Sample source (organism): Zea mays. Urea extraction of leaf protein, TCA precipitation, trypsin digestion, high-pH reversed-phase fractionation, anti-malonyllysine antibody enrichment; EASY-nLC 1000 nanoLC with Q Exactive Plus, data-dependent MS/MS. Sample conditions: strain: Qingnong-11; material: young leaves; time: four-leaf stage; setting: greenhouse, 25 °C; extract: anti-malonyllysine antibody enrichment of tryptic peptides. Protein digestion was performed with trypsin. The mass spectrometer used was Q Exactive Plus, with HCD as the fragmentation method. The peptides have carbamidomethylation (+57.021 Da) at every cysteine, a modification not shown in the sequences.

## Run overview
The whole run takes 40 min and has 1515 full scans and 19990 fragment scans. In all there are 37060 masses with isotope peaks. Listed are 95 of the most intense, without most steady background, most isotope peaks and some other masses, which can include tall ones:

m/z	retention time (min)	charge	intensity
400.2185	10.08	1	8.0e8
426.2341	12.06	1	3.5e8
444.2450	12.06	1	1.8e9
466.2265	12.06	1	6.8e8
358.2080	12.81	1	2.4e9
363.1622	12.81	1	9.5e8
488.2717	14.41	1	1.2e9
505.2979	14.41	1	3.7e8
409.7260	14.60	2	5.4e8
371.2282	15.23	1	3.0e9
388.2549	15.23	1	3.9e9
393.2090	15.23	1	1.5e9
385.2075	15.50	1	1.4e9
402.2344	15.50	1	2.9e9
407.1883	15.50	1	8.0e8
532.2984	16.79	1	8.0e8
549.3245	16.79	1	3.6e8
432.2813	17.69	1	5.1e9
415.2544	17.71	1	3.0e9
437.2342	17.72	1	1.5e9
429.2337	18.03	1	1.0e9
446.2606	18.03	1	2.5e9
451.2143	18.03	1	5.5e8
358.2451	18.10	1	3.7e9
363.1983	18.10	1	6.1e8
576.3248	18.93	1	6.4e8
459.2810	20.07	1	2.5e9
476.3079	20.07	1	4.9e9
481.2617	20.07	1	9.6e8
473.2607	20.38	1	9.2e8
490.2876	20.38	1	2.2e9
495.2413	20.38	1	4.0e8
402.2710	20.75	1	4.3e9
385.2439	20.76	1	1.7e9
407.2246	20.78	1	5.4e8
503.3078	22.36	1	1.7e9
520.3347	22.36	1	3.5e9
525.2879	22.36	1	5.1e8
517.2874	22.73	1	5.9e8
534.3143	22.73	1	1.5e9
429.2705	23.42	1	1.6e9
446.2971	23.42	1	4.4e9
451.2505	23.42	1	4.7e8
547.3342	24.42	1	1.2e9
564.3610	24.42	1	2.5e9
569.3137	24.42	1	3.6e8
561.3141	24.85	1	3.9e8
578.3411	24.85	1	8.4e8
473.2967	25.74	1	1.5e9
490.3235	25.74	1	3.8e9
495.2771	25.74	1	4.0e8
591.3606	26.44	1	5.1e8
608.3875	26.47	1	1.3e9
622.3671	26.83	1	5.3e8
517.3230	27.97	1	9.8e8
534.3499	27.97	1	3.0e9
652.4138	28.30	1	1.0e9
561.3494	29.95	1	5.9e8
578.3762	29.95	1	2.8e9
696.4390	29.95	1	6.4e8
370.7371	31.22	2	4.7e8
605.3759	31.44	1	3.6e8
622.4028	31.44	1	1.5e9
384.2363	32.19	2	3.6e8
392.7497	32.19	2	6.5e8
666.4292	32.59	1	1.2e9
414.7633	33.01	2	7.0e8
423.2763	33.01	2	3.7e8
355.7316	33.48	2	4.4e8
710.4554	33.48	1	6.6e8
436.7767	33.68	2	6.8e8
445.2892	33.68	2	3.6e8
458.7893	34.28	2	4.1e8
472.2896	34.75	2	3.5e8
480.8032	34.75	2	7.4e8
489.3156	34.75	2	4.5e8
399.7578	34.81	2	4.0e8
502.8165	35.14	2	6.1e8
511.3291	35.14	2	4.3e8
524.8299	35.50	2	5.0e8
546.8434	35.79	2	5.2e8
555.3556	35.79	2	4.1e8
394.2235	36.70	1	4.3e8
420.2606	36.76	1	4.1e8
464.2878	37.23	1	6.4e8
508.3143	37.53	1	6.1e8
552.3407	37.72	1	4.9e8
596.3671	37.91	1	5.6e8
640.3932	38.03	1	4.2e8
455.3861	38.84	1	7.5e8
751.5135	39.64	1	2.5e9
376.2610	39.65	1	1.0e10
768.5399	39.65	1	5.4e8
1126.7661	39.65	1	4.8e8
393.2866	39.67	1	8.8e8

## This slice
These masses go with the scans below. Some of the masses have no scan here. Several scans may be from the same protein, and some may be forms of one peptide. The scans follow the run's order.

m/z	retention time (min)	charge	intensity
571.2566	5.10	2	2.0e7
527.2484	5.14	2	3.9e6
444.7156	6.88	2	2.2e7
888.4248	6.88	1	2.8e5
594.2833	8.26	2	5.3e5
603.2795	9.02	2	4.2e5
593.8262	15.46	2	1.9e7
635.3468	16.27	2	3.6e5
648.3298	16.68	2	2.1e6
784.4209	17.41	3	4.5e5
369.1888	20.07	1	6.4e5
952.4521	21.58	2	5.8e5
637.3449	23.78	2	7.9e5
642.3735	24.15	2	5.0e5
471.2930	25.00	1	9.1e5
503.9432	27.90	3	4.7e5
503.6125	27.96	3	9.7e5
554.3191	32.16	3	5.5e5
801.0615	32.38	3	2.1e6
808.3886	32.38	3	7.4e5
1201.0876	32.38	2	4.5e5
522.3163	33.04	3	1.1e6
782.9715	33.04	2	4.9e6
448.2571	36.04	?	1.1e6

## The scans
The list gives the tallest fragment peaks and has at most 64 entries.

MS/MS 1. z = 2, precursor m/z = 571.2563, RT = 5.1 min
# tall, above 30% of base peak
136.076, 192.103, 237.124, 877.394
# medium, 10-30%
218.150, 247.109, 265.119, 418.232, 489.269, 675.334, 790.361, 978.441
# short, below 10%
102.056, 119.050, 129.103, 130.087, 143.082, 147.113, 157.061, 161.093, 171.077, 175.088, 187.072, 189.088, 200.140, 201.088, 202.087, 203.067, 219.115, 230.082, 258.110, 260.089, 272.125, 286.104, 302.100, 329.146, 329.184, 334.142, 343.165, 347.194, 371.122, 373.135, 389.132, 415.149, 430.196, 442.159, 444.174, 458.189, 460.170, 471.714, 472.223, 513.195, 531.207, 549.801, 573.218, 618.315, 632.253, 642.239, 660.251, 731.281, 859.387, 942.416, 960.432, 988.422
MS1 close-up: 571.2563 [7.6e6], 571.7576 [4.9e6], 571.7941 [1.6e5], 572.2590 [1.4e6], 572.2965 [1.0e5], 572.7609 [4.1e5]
Identified fragments: 102.06 [imm E], 129.10 [y1-18], 130.09 [y1-17], 136.08 [imm Y], 143.08 [int(AA)], 147.11 [y1], 161.09 [int(TS-28)], 171.08 [int(TS-18)], 187.07 [int(GE)], 189.09 [int(TS)], 200.14 [y2-18], 201.09 [int(EA)], 203.07 [int(SD)], 218.15 [y2], 237.12 [a2], 247.11 [b2-18], 258.11 [int(GEA)], 260.09 [int(SDG)], 265.12 [b2], 272.13 [int(EAA)], 302.10 [int(DGE)], 329.15 [int(GEAA)], 329.18 [y3-18], 334.14 [b3-18], 343.17 [int(AAEA)], 347.19 [y3], 373.14 [int(DGEA)], 389.13 [int(SDGE)], 418.23 [y4], 430.20 [y9-18^2], 489.27 [y5], 618.32 [y6], 675.33 [y7], 790.36 [y8], 859.39 [y9-18], 877.39 [y9], 960.43 [y10-18], 978.44 [y10]
Plausible peptides:
1. YTSDGEAAEAK [99%]

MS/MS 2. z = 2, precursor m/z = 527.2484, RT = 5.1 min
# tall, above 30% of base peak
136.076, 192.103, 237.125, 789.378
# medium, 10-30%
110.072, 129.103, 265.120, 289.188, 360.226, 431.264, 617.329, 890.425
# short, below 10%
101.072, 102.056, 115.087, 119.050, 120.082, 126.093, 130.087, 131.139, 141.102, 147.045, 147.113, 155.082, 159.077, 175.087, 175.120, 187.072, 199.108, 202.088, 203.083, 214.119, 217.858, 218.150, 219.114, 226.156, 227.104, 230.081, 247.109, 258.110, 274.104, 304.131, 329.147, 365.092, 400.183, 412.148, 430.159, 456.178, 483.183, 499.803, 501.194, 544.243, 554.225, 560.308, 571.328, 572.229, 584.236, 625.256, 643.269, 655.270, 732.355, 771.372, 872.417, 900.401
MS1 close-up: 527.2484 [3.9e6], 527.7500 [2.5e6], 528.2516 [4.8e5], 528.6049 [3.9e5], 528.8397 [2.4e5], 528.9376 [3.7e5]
Identified fragments: 102.06 [imm E], 129.10 [y1-18], 130.09 [y1-17], 136.08 [imm Y], 147.11 [y1], 159.08 [int(TG)], 187.07 [int(GE)], 214.12 [int(AAA)], 218.15 [y2], 230.08 [int(GDG)], 237.13 [a2], 247.11 [b2-18], 258.11 [int(GEA)], 265.12 [b2], 274.10 [int(TGD)], 289.19 [y3], 304.13 [b3-18], 329.15 [int(GEAA)], 360.23 [y4], 431.26 [y5], 560.31 [y6], 617.33 [y7], 732.36 [y8], 771.37 [y9-18], 789.38 [y9], 872.42 [y10-18], 890.43 [y10]
Plausible peptides:
1. YTGDGEAAAAK [99%]

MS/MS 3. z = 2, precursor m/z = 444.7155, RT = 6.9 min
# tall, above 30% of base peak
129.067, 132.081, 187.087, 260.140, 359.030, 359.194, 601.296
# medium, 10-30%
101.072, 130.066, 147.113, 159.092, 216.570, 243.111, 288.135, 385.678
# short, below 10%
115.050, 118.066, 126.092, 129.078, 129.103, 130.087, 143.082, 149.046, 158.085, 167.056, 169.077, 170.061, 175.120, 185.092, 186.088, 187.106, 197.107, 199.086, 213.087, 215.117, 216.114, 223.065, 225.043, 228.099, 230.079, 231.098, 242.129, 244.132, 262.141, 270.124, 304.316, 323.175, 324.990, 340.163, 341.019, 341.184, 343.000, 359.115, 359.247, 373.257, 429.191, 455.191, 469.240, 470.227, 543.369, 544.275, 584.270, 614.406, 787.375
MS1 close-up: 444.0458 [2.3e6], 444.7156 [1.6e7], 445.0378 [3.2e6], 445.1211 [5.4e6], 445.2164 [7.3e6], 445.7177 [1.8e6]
Identified fragments: 101.07 [imm Q], 115.05 [int(GG)], 129.10 [y1-18], 130.09 [y1-17], 147.11 [y1], 159.09 [imm W], 185.09 [int(PD-28)], 186.09 [int(GQ)], 213.09 [int(PD)], 243.11 [int(GGQ)], 244.13 [y4^2], 260.14 [a2], 262.14 [y2], 270.12 [b2-18], 288.14 [b2], 340.16 [int(GGQP)], 341.18 [y3-18], 359.19 [y3], 385.68 [y7-17^2], 429.19 [int(WGGQ)], 469.24 [y4-18], 470.23 [y4-17], 544.28 [y5], 584.27 [y6-17], 601.30 [y6], 787.38 [y7]
Plausible peptides:
1. TWGGQPDK [99%]

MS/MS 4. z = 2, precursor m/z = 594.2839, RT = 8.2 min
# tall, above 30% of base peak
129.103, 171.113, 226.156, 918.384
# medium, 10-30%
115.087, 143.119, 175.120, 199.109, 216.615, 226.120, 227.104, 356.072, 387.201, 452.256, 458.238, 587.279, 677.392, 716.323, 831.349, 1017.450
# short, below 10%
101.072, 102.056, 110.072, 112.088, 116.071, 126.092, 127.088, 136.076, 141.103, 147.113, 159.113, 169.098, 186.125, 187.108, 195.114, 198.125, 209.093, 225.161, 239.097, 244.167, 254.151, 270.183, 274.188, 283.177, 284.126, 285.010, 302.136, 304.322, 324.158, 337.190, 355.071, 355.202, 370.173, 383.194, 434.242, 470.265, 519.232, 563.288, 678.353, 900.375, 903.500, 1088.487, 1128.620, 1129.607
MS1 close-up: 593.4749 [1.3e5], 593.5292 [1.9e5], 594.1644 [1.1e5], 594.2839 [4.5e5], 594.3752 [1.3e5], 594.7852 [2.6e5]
Identified fragments: 102.06 [imm E], 112.09 [imm R-17], 143.12 [a2], 171.11 [b2], 175.12 [y1], 270.18 [b3], 284.13 [int(APD)], 302.14 [int(VSD)], 370.17 [y3-17], 387.20 [y3], 458.24 [y4], 587.28 [y5], 716.32 [y6], 831.35 [y7], 900.38 [y8-18], 918.38 [y8], 1017.45 [y9], 1088.49 [y10]
Plausible peptides:
1. VAVSDEEAPDR [99%]

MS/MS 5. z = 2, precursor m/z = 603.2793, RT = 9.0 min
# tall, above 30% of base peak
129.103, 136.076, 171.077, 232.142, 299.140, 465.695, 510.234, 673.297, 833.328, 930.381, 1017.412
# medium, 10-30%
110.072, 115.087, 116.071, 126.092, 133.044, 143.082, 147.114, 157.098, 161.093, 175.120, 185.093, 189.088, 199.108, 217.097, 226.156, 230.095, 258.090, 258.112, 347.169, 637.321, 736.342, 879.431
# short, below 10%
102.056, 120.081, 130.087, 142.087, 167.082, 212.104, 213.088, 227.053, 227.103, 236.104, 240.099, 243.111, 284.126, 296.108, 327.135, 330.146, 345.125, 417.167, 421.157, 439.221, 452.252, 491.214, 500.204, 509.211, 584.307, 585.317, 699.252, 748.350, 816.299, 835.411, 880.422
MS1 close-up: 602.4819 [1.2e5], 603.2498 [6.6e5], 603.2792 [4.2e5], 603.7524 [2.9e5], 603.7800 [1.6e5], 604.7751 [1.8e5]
Identified fragments: 102.06 [imm E], 129.10 [y1-18], 130.09 [y1-17], 136.08 [imm Y], 147.11 [y1], 299.14 [a2], 327.14 [b2], 439.22 [y3], 491.21 [int(PTYE)], 637.32 [y5], 748.35 [y6-17], 879.43 [y7], 880.42 [y7 iso1]
Plausible peptides:
1. YYNQPTYEK [99%]

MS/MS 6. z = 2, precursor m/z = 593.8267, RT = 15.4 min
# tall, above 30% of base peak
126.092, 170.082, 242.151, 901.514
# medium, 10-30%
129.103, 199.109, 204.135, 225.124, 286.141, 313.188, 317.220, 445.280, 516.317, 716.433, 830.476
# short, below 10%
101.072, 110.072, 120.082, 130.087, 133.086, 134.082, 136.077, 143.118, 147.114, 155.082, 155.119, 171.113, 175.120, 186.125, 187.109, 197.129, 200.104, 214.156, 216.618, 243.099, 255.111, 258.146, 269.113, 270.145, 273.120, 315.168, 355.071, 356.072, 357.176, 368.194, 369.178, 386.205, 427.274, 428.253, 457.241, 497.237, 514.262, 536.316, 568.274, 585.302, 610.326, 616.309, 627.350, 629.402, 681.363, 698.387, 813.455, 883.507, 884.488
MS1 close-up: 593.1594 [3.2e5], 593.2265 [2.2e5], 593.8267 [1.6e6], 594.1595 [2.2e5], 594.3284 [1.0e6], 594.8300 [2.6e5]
Identified fragments: 101.07 [imm Q], 129.10 [y1-18], 130.09 [y1-17], 143.12 [int(LG-28)], 147.11 [y1], 171.11 [int(LG)], 186.13 [y2-18], 187.11 [y2-17], 200.10 [int(AQ)], 204.14 [y2], 214.16 [int(QL-28)], 242.15 [int(QL)], 255.11 [int(ANS-18)], 258.15 [a2], 269.11 [b2-17], 273.12 [int(ANS)], 286.14 [b2], 313.19 [int(LAQ)], 315.17 [int(NSL)], 317.22 [y3], 357.18 [b3], 386.21 [int(ANSL)], 427.27 [y4-18], 428.25 [y4-17], 445.28 [y4], 516.32 [y5], 629.40 [y6], 716.43 [y7], 813.46 [y8-17], 830.48 [y8], 883.51 [y9-18], 884.49 [y9-17], 901.51 [y9]
Plausible peptides:
1. AK(mal)ANSLAQLGK [99%]

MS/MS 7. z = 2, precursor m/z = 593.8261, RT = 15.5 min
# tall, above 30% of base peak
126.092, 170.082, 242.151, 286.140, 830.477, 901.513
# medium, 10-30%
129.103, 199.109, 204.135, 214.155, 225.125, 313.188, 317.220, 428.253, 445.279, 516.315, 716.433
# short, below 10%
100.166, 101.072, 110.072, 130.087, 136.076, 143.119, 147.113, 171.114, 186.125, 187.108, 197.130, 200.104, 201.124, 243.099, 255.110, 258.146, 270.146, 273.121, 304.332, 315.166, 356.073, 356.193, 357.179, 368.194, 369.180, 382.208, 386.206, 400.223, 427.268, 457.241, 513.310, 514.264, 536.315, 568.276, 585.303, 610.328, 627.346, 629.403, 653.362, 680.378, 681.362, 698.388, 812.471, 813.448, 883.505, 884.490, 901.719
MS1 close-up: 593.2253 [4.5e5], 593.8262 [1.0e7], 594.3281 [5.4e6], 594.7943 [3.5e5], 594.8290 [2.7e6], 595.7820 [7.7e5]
Same precursor as scan 6 and at about the same time. The peaks in common include scan 6's y2, y3, y4, y5, y6, y7, y8 and y9.
Identified fragments: 101.07 [imm Q], 129.10 [y1-18], 130.09 [y1-17], 143.12 [int(LG-28)], 147.11 [y1], 171.11 [int(LG)], 186.13 [y2-18], 187.11 [y2-17], 200.10 [int(AQ)], 201.12 [int(SL)], 204.14 [y2], 214.16 [int(QL-28)], 242.15 [int(QL)], 255.11 [int(ANS-18)], 258.15 [a2], 273.12 [int(ANS)], 286.14 [b2], 313.19 [int(LAQ)], 315.17 [int(NSL)], 317.22 [y3], 357.18 [b3], 386.21 [int(ANSL)], 400.22 [int(SLAQ)], 427.27 [y4-18], 428.25 [y4-17], 445.28 [y4], 516.32 [y5], 629.40 [y6], 716.43 [y7], 812.47 [y8-18], 813.45 [y8-17], 830.48 [y8], 883.51 [y9-18], 884.49 [y9-17], 901.51 [y9]
Plausible peptides:
1. AK(mal)ANSLAQLGK [99%]

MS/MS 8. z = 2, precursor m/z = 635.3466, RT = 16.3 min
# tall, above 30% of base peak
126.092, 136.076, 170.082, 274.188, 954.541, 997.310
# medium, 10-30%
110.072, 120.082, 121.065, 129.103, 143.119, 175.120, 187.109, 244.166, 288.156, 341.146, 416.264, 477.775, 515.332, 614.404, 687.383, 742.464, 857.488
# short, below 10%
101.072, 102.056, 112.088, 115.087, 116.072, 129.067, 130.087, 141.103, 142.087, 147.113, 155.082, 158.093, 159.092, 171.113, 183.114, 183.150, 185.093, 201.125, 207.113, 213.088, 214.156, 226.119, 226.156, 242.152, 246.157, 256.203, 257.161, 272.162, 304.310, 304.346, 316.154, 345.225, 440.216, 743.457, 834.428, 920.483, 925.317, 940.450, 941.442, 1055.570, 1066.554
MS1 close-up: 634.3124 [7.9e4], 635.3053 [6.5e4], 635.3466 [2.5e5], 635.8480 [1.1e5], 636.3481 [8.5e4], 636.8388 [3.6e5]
Identified fragments: 101.07 [imm Q], 112.09 [imm R-17], 158.09 [y1-17], 175.12 [y1], 187.11 [a1], 242.15 [int(AVA)], 246.16 [y2], 288.16 [a2], 316.15 [b2], 341.15 [int(PDQ)], 345.23 [y3], 416.26 [y4], 440.22 [int(PDQV)], 477.78 [y9^2], 515.33 [y5], 614.40 [y6], 742.46 [y7], 743.46 [y7 iso1], 857.49 [y8], 954.54 [y9]
Plausible peptides:
1. K(mal)TPDQVVAVAR [99%]

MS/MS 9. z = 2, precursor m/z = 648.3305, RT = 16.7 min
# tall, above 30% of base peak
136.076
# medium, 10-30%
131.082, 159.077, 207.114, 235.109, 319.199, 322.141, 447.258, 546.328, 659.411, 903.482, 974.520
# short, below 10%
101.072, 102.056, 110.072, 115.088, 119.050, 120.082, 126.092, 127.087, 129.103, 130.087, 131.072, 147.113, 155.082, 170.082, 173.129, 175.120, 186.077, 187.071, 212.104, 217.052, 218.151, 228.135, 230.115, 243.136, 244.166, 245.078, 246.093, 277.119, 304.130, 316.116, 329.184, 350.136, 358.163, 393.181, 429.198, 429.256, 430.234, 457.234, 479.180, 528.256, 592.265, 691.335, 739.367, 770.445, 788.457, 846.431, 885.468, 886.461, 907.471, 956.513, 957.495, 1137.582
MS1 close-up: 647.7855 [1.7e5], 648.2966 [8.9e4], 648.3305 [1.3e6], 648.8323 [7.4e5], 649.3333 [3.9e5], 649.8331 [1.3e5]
Identified fragments: 101.07 [imm Q], 102.06 [imm E], 129.10 [y1-18], 130.09 [y1-17], 131.08 [a2], 136.08 [imm Y], 147.11 [y1], 159.08 [b2], 187.07 [int(AD)], 207.11 [int(AY-28)], 212.10 [int(QT-18)], 218.15 [y2], 228.14 [int(VQ)], 230.12 [int(QT)], 235.11 [int(AY)], 243.14 [int(EL)], 245.08 [int(DE)], 304.13 [b3-18], 316.12 [int(ADE)], 319.20 [y3], 322.14 [b3], 329.18 [int(VQT)], 350.14 [int(YAD)], 358.16 [int(DEL)], 393.18 [b4], 429.20 [int(ADEL)], 430.23 [y4-17], 447.26 [y4], 457.23 [int(DELV)], 479.18 [int(YADE)], 546.33 [y5], 659.41 [y6], 770.45 [y7-18], 788.46 [y7], 885.47 [y8-18], 886.46 [y8-17], 903.48 [y8], 956.51 [y9-18], 957.50 [y9-17], 974.52 [y9], 1137.58 [y10]
Plausible peptides:
1. SAYADELVQTAK [99%]

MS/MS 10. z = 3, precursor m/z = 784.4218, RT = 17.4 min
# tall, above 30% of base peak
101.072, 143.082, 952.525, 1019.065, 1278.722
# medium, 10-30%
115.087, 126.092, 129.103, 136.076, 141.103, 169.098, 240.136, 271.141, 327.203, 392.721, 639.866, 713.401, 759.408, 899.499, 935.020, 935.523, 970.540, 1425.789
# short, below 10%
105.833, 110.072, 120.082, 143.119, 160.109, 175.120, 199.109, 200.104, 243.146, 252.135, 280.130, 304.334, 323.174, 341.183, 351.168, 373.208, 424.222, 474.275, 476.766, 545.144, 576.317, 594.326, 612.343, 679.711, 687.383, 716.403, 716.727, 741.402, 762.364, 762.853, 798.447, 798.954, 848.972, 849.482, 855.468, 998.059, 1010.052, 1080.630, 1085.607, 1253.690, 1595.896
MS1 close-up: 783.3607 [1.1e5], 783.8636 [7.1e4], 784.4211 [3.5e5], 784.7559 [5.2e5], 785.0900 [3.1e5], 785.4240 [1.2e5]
Identified fragments: 101.07 [imm Q], 115.09 [a2], 120.08 [imm F], 143.08 [b2], 175.12 [y1], 240.14 [int(PAA)], 243.15 [a3], 271.14 [b3], 327.20 [int(PTK)], 341.18 [int(PAAT)], 351.17 [b4-17], 392.72 [y7^2], 474.28 [int(FPTK)], 476.77 [y9^2], 639.87 [y12^2], 687.38 [y6], 713.40 [y13^2], 855.47 [y8], 952.53 [y9], 1080.63 [y10], 1278.72 [y12], 1425.79 [y13]
Plausible peptides:
1. AAQPAATTK(mal)FPTKPAPPSQTVR [90%]

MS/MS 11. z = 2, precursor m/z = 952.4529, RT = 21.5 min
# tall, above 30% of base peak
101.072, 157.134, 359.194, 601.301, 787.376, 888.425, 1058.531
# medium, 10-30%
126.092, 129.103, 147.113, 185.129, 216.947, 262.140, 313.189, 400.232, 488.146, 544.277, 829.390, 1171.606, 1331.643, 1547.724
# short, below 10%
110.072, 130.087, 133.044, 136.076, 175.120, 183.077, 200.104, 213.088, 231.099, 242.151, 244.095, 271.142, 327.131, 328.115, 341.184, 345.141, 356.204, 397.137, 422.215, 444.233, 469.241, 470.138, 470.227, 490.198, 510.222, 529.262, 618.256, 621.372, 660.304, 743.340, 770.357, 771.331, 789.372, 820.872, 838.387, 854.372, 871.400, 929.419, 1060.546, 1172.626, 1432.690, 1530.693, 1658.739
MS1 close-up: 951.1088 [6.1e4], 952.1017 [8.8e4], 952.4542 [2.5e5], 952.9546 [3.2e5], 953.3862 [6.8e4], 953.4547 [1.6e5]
Against scan 3, the neutral mass is about 1015.47 Da heavier. Recurring here: that scan's y1, y2, y3, y5, y6 and y7.
Identified fragments: 101.07 [imm Q], 129.10 [y1-18], 130.09 [y1-17], 133.04 [imm C(cam)], 147.11 [y1], 157.13 [a2], 185.13 [b2], 213.09 [int(PD)], 242.15 [int(LQ)], 244.10 [int(QN(deam))], 262.14 [y2], 313.19 [b3], 327.13 [int(QN(deam)T-18)], 341.18 [y3-18], 345.14 [int(QN(deam)T)], 359.19 [y3], 469.24 [y4-18], 470.23 [y4-17], 490.20 [int(N(deam)TCL)], 529.26 [b5], 544.28 [y5], 601.30 [y6], 770.36 [y7-17], 787.38 [y7], 871.40 [y8-17], 888.43 [y8]
Plausible peptides:
1. ALQN(deam)TCLK(mal)TWGGQPDK [85%]
2. something unlisted [15%]

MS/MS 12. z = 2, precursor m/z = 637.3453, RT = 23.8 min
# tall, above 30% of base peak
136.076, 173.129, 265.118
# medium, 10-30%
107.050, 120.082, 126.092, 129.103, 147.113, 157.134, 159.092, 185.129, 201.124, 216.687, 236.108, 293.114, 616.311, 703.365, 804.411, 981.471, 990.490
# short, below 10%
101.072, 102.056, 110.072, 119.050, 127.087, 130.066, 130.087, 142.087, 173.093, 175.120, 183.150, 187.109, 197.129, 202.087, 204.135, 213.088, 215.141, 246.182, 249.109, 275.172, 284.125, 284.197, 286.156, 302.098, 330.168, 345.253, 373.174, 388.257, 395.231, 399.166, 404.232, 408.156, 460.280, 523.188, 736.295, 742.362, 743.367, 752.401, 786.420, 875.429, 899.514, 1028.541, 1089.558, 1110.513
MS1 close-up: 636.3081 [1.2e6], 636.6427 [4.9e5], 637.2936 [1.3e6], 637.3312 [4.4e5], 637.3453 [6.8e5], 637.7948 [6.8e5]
Identified fragments: 102.06 [imm E], 129.10 [y1-18], 130.09 [y1-17], 147.11 [y1], 157.13 [a2], 159.09 [imm W], 185.13 [b2], 201.12 [y2-17], 275.17 [y3], 284.20 [b3], 388.26 [y4], 703.37 [y7], 804.41 [y8], 990.49 [y9], 1089.56 [y10]
Plausible peptides:
1. AIVWTGEELGAK [99%]

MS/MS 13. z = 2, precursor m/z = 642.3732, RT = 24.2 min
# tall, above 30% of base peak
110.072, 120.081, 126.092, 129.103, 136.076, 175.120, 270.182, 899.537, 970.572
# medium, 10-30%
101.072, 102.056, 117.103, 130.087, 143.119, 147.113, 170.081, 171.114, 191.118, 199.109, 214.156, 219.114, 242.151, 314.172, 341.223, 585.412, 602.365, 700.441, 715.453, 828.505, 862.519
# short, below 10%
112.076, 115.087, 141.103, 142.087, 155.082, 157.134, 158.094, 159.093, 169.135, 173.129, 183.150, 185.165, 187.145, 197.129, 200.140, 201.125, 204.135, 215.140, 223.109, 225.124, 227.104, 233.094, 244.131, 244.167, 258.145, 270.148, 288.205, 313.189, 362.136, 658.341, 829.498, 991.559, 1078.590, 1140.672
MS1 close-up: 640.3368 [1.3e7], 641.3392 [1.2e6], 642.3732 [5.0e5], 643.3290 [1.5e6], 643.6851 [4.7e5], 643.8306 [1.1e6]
Identified fragments: 101.07 [imm Q], 158.09 [y1-17], 175.12 [y1], 288.21 [y2], 314.17 [b2], 585.41 [y5], 700.44 [y6], 828.51 [y7], 829.50 [y7 iso1], 899.54 [y8], 970.57 [y9]
Plausible peptides:
1. VK(mal)AAQDALLLR [99%]

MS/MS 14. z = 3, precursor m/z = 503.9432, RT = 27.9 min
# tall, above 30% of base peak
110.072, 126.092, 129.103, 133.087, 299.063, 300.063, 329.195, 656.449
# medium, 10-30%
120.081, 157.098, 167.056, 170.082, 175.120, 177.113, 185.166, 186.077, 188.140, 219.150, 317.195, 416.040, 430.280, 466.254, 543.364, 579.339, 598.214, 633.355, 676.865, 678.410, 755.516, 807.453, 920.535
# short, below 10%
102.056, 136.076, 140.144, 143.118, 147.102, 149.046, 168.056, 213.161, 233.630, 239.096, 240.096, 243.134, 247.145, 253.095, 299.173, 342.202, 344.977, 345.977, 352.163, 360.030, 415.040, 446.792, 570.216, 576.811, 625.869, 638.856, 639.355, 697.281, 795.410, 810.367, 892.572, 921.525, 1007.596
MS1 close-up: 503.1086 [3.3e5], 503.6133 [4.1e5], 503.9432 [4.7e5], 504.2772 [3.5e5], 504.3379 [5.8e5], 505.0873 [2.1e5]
Identified fragments: 102.06 [imm E], 110.07 [imm H], 120.08 [imm F], 175.12 [y1], 233.63 [y4^2], 329.20 [y3], 342.20 [int(VLE)], 466.25 [y4], 579.34 [y5], 639.36 [y11-18^2], 678.41 [y6], 807.45 [y7], 920.54 [y8], 921.53 [y8 iso1]
Plausible peptides:
1. K(mal)Q(deam)FVLEVLHPGR [50%]
2. K(mal)QFVLEVLHPGR as its M+1 isotope [20%]
3. K(mal)QFVLEVIHPGR as its M+1 isotope [20%]

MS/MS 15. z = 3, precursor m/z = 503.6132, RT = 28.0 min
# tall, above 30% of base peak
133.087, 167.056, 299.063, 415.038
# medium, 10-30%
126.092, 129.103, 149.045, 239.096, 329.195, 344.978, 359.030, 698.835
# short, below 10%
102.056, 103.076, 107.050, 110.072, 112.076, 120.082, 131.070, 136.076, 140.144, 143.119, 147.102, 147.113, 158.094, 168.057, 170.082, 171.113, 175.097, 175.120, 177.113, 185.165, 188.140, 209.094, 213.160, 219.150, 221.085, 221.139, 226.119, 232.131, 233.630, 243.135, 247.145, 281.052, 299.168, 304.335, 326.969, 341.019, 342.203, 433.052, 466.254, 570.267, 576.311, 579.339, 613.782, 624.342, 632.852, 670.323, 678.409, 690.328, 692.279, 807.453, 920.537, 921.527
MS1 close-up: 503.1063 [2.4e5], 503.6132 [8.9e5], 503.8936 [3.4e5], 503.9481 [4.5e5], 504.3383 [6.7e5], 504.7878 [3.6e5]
Identified fragments: 102.06 [imm E], 110.07 [imm H], 120.08 [imm F], 158.09 [y1-17], 175.12 [y1], 233.63 [y4^2], 329.20 [y3], 466.25 [y4], 579.34 [y5], 678.41 [y6], 807.45 [y7], 920.54 [y8], 921.53 [y8 iso1]
Plausible peptides:
1. K(mal)QFVLEVLHPGR [45%]
2. K(mal)QFVLEVIHPGR [45%]
The I/L forms fit the peaks equally well.

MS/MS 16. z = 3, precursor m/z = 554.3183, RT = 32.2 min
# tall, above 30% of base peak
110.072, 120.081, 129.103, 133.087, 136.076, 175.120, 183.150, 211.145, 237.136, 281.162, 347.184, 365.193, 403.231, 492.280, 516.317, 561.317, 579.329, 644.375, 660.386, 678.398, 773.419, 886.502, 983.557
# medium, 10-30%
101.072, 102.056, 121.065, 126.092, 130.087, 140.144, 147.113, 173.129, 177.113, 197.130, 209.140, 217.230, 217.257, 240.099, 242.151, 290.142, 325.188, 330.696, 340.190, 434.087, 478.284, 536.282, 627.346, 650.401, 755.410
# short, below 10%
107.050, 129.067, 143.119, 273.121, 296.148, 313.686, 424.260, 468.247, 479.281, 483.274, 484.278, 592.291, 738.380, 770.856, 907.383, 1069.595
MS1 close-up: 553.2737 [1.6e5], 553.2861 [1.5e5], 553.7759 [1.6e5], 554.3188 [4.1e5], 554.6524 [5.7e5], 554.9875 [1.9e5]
Identified fragments: 101.07 [imm Q], 102.06 [imm E], 110.07 [imm H], 175.12 [y1], 183.15 [int(PL-28)], 197.13 [int(VP)], 209.14 [a2], 211.15 [int(PL)], 237.14 [b2], 242.15 [int(QL)], 273.12 [y2-17], 281.16 [b5-18^2], 290.14 [y2], 313.69 [y5-18^2], 330.70 [b6-18^2], 340.19 [int(PLE)], 347.18 [b3-18], 365.19 [b3], 403.23 [y3], 468.25 [int(PLEQ)], 478.28 [b4], 479.28 [b4 iso1], 483.27 [y8-18^2], 484.28 [int(LEQL)], 492.28 [y8^2], 516.32 [y4], 561.32 [b5-18], 579.33 [b5], 627.35 [y5-17], 644.38 [y5], 650.40 [a6], 660.39 [b6-18], 678.40 [b6], 755.41 [y6-18], 773.42 [y6], 886.50 [y7], 983.56 [y8]
Plausible peptides:
1. HVQLTVPLEQLIDR [99%]

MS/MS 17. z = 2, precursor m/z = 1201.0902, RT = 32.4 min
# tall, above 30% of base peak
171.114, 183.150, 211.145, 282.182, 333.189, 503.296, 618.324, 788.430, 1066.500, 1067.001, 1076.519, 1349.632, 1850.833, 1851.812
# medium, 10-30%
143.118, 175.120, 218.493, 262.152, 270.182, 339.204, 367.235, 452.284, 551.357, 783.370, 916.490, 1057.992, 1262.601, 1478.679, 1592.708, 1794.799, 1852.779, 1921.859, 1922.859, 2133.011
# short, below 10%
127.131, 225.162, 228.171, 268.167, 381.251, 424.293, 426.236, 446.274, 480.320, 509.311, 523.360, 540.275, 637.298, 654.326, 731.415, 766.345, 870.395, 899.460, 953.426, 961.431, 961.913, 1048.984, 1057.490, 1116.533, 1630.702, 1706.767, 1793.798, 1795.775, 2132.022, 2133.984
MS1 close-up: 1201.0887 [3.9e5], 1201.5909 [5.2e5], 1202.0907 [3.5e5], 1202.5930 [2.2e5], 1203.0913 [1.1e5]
Identified fragments: 143.12 [a2], 171.11 [b2], 175.12 [y1], 183.15 [int(PL-28)], 211.15 [int(PL)], 262.15 [y2], 270.18 [b3], 282.18 [int(PLA)], 333.19 [y3], 339.20 [int(PLAG)], 367.24 [b4], 381.25 [int(VPLA)], 426.24 [int(PLAGS)], 446.27 [y4], 480.32 [b5], 503.30 [y5], 523.36 [a6], 540.28 [int(PLAGSN)], 551.36 [b6], 618.32 [y6], 731.42 [y7], 788.43 [y8], 899.46 [y9-17], 916.49 [y9], 961.43 [y18^2], 1057.49 [y20-18^2], 1057.99 [y20-17^2], 1066.50 [y20^2], 1067.00 [y20^2 iso1], 1076.52 [y10], 1262.60 [y11], 1349.63 [y12], 1478.68 [y13], 1592.71 [y14], 1706.77 [y15], 1793.80 [y16], 1794.80 [y16 iso1], 1795.78 [y16 iso2], 1850.83 [y17], 1851.81 [y17 iso1], 1921.86 [y18], 1922.86 [y18 iso1]
Plausible peptides:
1. GLVPLAGSNNESWCQGLDGLASR [99%]

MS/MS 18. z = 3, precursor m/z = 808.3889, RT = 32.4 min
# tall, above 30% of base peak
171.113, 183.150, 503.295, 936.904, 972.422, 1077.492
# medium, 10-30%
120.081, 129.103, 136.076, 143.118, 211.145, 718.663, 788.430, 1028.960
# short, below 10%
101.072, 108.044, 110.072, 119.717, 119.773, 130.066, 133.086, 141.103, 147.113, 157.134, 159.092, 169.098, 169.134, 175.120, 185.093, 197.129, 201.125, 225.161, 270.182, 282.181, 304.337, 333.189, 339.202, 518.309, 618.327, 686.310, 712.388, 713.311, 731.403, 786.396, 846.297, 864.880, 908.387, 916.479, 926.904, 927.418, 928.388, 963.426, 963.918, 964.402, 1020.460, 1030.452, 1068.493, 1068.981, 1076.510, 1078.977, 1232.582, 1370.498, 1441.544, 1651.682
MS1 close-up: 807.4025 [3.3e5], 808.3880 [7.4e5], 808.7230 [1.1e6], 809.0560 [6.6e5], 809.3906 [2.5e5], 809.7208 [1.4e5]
Against scan 17, the neutral mass is about 21.98 Da heavier. Shared peaks include scan 17's y1, y3, y5, y6, y7, y8, y9 and y10. Shifted by that mass, divided by the ion's charge: scan 17's y18^2 to 972.42, y20^2 to 1077.49.
Identified fragments: 101.07 [imm Q], 143.12 [a2], 159.09 [imm W], 169.13 [int(VP-28)], 171.11 [b2], 175.12 [y1], 183.15 [int(PL-28)], 197.13 [int(VP)], 211.15 [int(PL)], 270.18 [b3], 282.18 [int(PLA)], 333.19 [y3], 339.20 [int(PLAG)], 503.30 [y5], 618.33 [y6], 718.66 [y20^3], 731.40 [y7], 788.43 [y8], 864.88 [y15^2], 908.39 [y16^2], 916.48 [y9], 928.39 [y17-17^2], 936.90 [y17^2], 963.43 [y18-18^2], 963.92 [y18-17^2], 972.42 [y18^2], 1020.46 [y19-17^2], 1028.96 [y19^2], 1068.49 [y20-18^2], 1068.98 [y20-17^2], 1076.51 [y10], 1077.49 [y20^2]
Plausible peptides:
1. GLVPLAGSNNESWCQGLDGLASR plus a sodium ion in place of a proton (+21.982 Da), site not determined [90%]

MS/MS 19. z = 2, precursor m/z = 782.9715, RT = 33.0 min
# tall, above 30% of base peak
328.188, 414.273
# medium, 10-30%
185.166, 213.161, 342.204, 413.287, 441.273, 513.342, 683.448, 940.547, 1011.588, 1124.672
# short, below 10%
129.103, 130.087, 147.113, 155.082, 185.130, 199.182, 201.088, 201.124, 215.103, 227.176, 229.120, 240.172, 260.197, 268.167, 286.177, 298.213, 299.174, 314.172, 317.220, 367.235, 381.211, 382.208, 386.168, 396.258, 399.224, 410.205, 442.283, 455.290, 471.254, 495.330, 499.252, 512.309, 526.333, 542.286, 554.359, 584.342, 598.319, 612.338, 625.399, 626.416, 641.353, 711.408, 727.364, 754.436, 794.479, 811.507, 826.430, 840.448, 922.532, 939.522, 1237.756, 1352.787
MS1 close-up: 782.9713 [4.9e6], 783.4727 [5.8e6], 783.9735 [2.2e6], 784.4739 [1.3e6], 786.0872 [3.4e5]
Identified fragments: 129.10 [y1-18], 130.09 [y1-17], 147.11 [y1], 155.08 [int(PG)], 185.13 [int(LA)], 185.17 [a2], 199.18 [int(IL-28)], 201.09 [int(AE)], 201.12 [int(DI-28)], 213.16 [b2], 215.10 [int(VD)], 227.18 [int(IL)], 229.12 [int(DI)], 260.20 [y2], 268.17 [int(PGI)], 298.21 [int(ILA)], 299.17 [int(QGI)], 314.17 [int(LAE)], 317.22 [y3], 328.19 [b3], 342.20 [int(DIL)], 367.24 [int(GIVP)], 386.17 [int(AEQG)], 396.26 [y4-18], 414.27 [y4], 441.27 [b4], 442.28 [b4 iso1], 513.34 [y5], 554.36 [b5], 625.40 [b6], 683.45 [y7], 754.44 [b7], 794.48 [y8-17], 811.51 [y8], 922.53 [y9-18], 939.52 [b9], 940.55 [y9], 1011.59 [y10], 1124.67 [y11], 1237.76 [y12], 1352.79 [y13]
Plausible peptides:
1. IVDILAEQGIVPGIK [99%]

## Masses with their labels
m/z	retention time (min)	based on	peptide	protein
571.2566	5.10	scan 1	YTSDGEAAEAK	Fructose-bisphosphate aldolase (B4FTI5)
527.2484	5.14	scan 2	YTGDGEAAAAK	a variant or close relative of Fructose-bisphosphate aldolase (B4FTI5)
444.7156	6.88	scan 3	TWGGQPDK	Fructose-bisphosphate aldolase (B4FTI5)
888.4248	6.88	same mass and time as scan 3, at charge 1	TWGGQPDK	Fructose-bisphosphate aldolase (B4FTI5)
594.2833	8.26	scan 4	VAVSDEEAPDR	Bifunctional monothiol glutaredoxin-S16 chloroplastic (B4FH10)
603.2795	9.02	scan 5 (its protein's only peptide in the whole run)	YYNQPTYEK	DSBA-like thioredoxin domain containing protein (B6U346) (rests on one peptide)
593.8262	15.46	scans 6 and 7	AK(mal)ANSLAQLGK	Fructose-bisphosphate aldolase (B4FTI5)
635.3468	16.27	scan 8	K(mal)TPDQVVAVAR	2-isopropylmalate synthase (A0A1D6QHF8)
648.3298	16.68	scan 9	SAYADELVQTAK	a variant or close relative of Fructose-bisphosphate aldolase (B4FTI5)
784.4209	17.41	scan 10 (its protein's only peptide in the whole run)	AAQPAATTK(mal)FPTKPAPPSQTVR	Hyaluronan / mRNA binding family (B4FR90) (rests on one peptide)
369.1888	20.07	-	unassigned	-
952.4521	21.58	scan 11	ALQN(deam)TCLK(mal)TWGGQPDK	Fructose-bisphosphate aldolase (B4FTI5)
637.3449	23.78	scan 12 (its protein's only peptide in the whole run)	AIVWTGEELGAK	Elongation factor G, chloroplastic (A0A3L6GBM2) (rests on one peptide)
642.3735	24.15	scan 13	VK(mal)AAQDALLLR	Fructose-bisphosphate aldolase (B4FTI5)
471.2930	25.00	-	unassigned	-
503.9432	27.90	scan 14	K(mal)Q(deam)FVLEVLHPGR (I or L uncertain)	40S ribosomal protein S24 (C0PNT2)
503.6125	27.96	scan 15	K(mal)QFVLEVLHPGR (I or L uncertain)	40S ribosomal protein S24 (C0PNT2)
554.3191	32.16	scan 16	HVQLTVPLEQLIDR	Bifunctional monothiol glutaredoxin-S16 chloroplastic (B4FH10)
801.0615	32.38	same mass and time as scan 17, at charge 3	GLVPLAGSNNESWCQGLDGLASR	Fructose-bisphosphate aldolase (B4FTI5)
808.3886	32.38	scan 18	GLVPLAGSNNESWCQGLDGLASR plus a sodium ion in place of a proton (+21.982 Da), site not determined	Fructose-bisphosphate aldolase (B4FTI5)
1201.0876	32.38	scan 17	GLVPLAGSNNESWCQGLDGLASR	Fructose-bisphosphate aldolase (B4FTI5)
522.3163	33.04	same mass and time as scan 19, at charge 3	IVDILAEQGIVPGIK	Fructose-bisphosphate aldolase (B4FTI5)
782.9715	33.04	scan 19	IVDILAEQGIVPGIK	Fructose-bisphosphate aldolase (B4FTI5)
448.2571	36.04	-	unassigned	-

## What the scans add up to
- Scans 1, 2, 3, 6, 7, 9, 11, 13, 17, 18 and 19: 9 peptides of Fructose-bisphosphate aldolase (LOC100273196, B4FTI5) or of its close relatives.
- Scans 4 and 16: 2 peptides of Bifunctional monothiol glutaredoxin-S16 chloroplastic (ZEAMMB73_Zm00001d044606, B4FH10). These scans cover residues 124-134 and 183-196 of its 292 residues.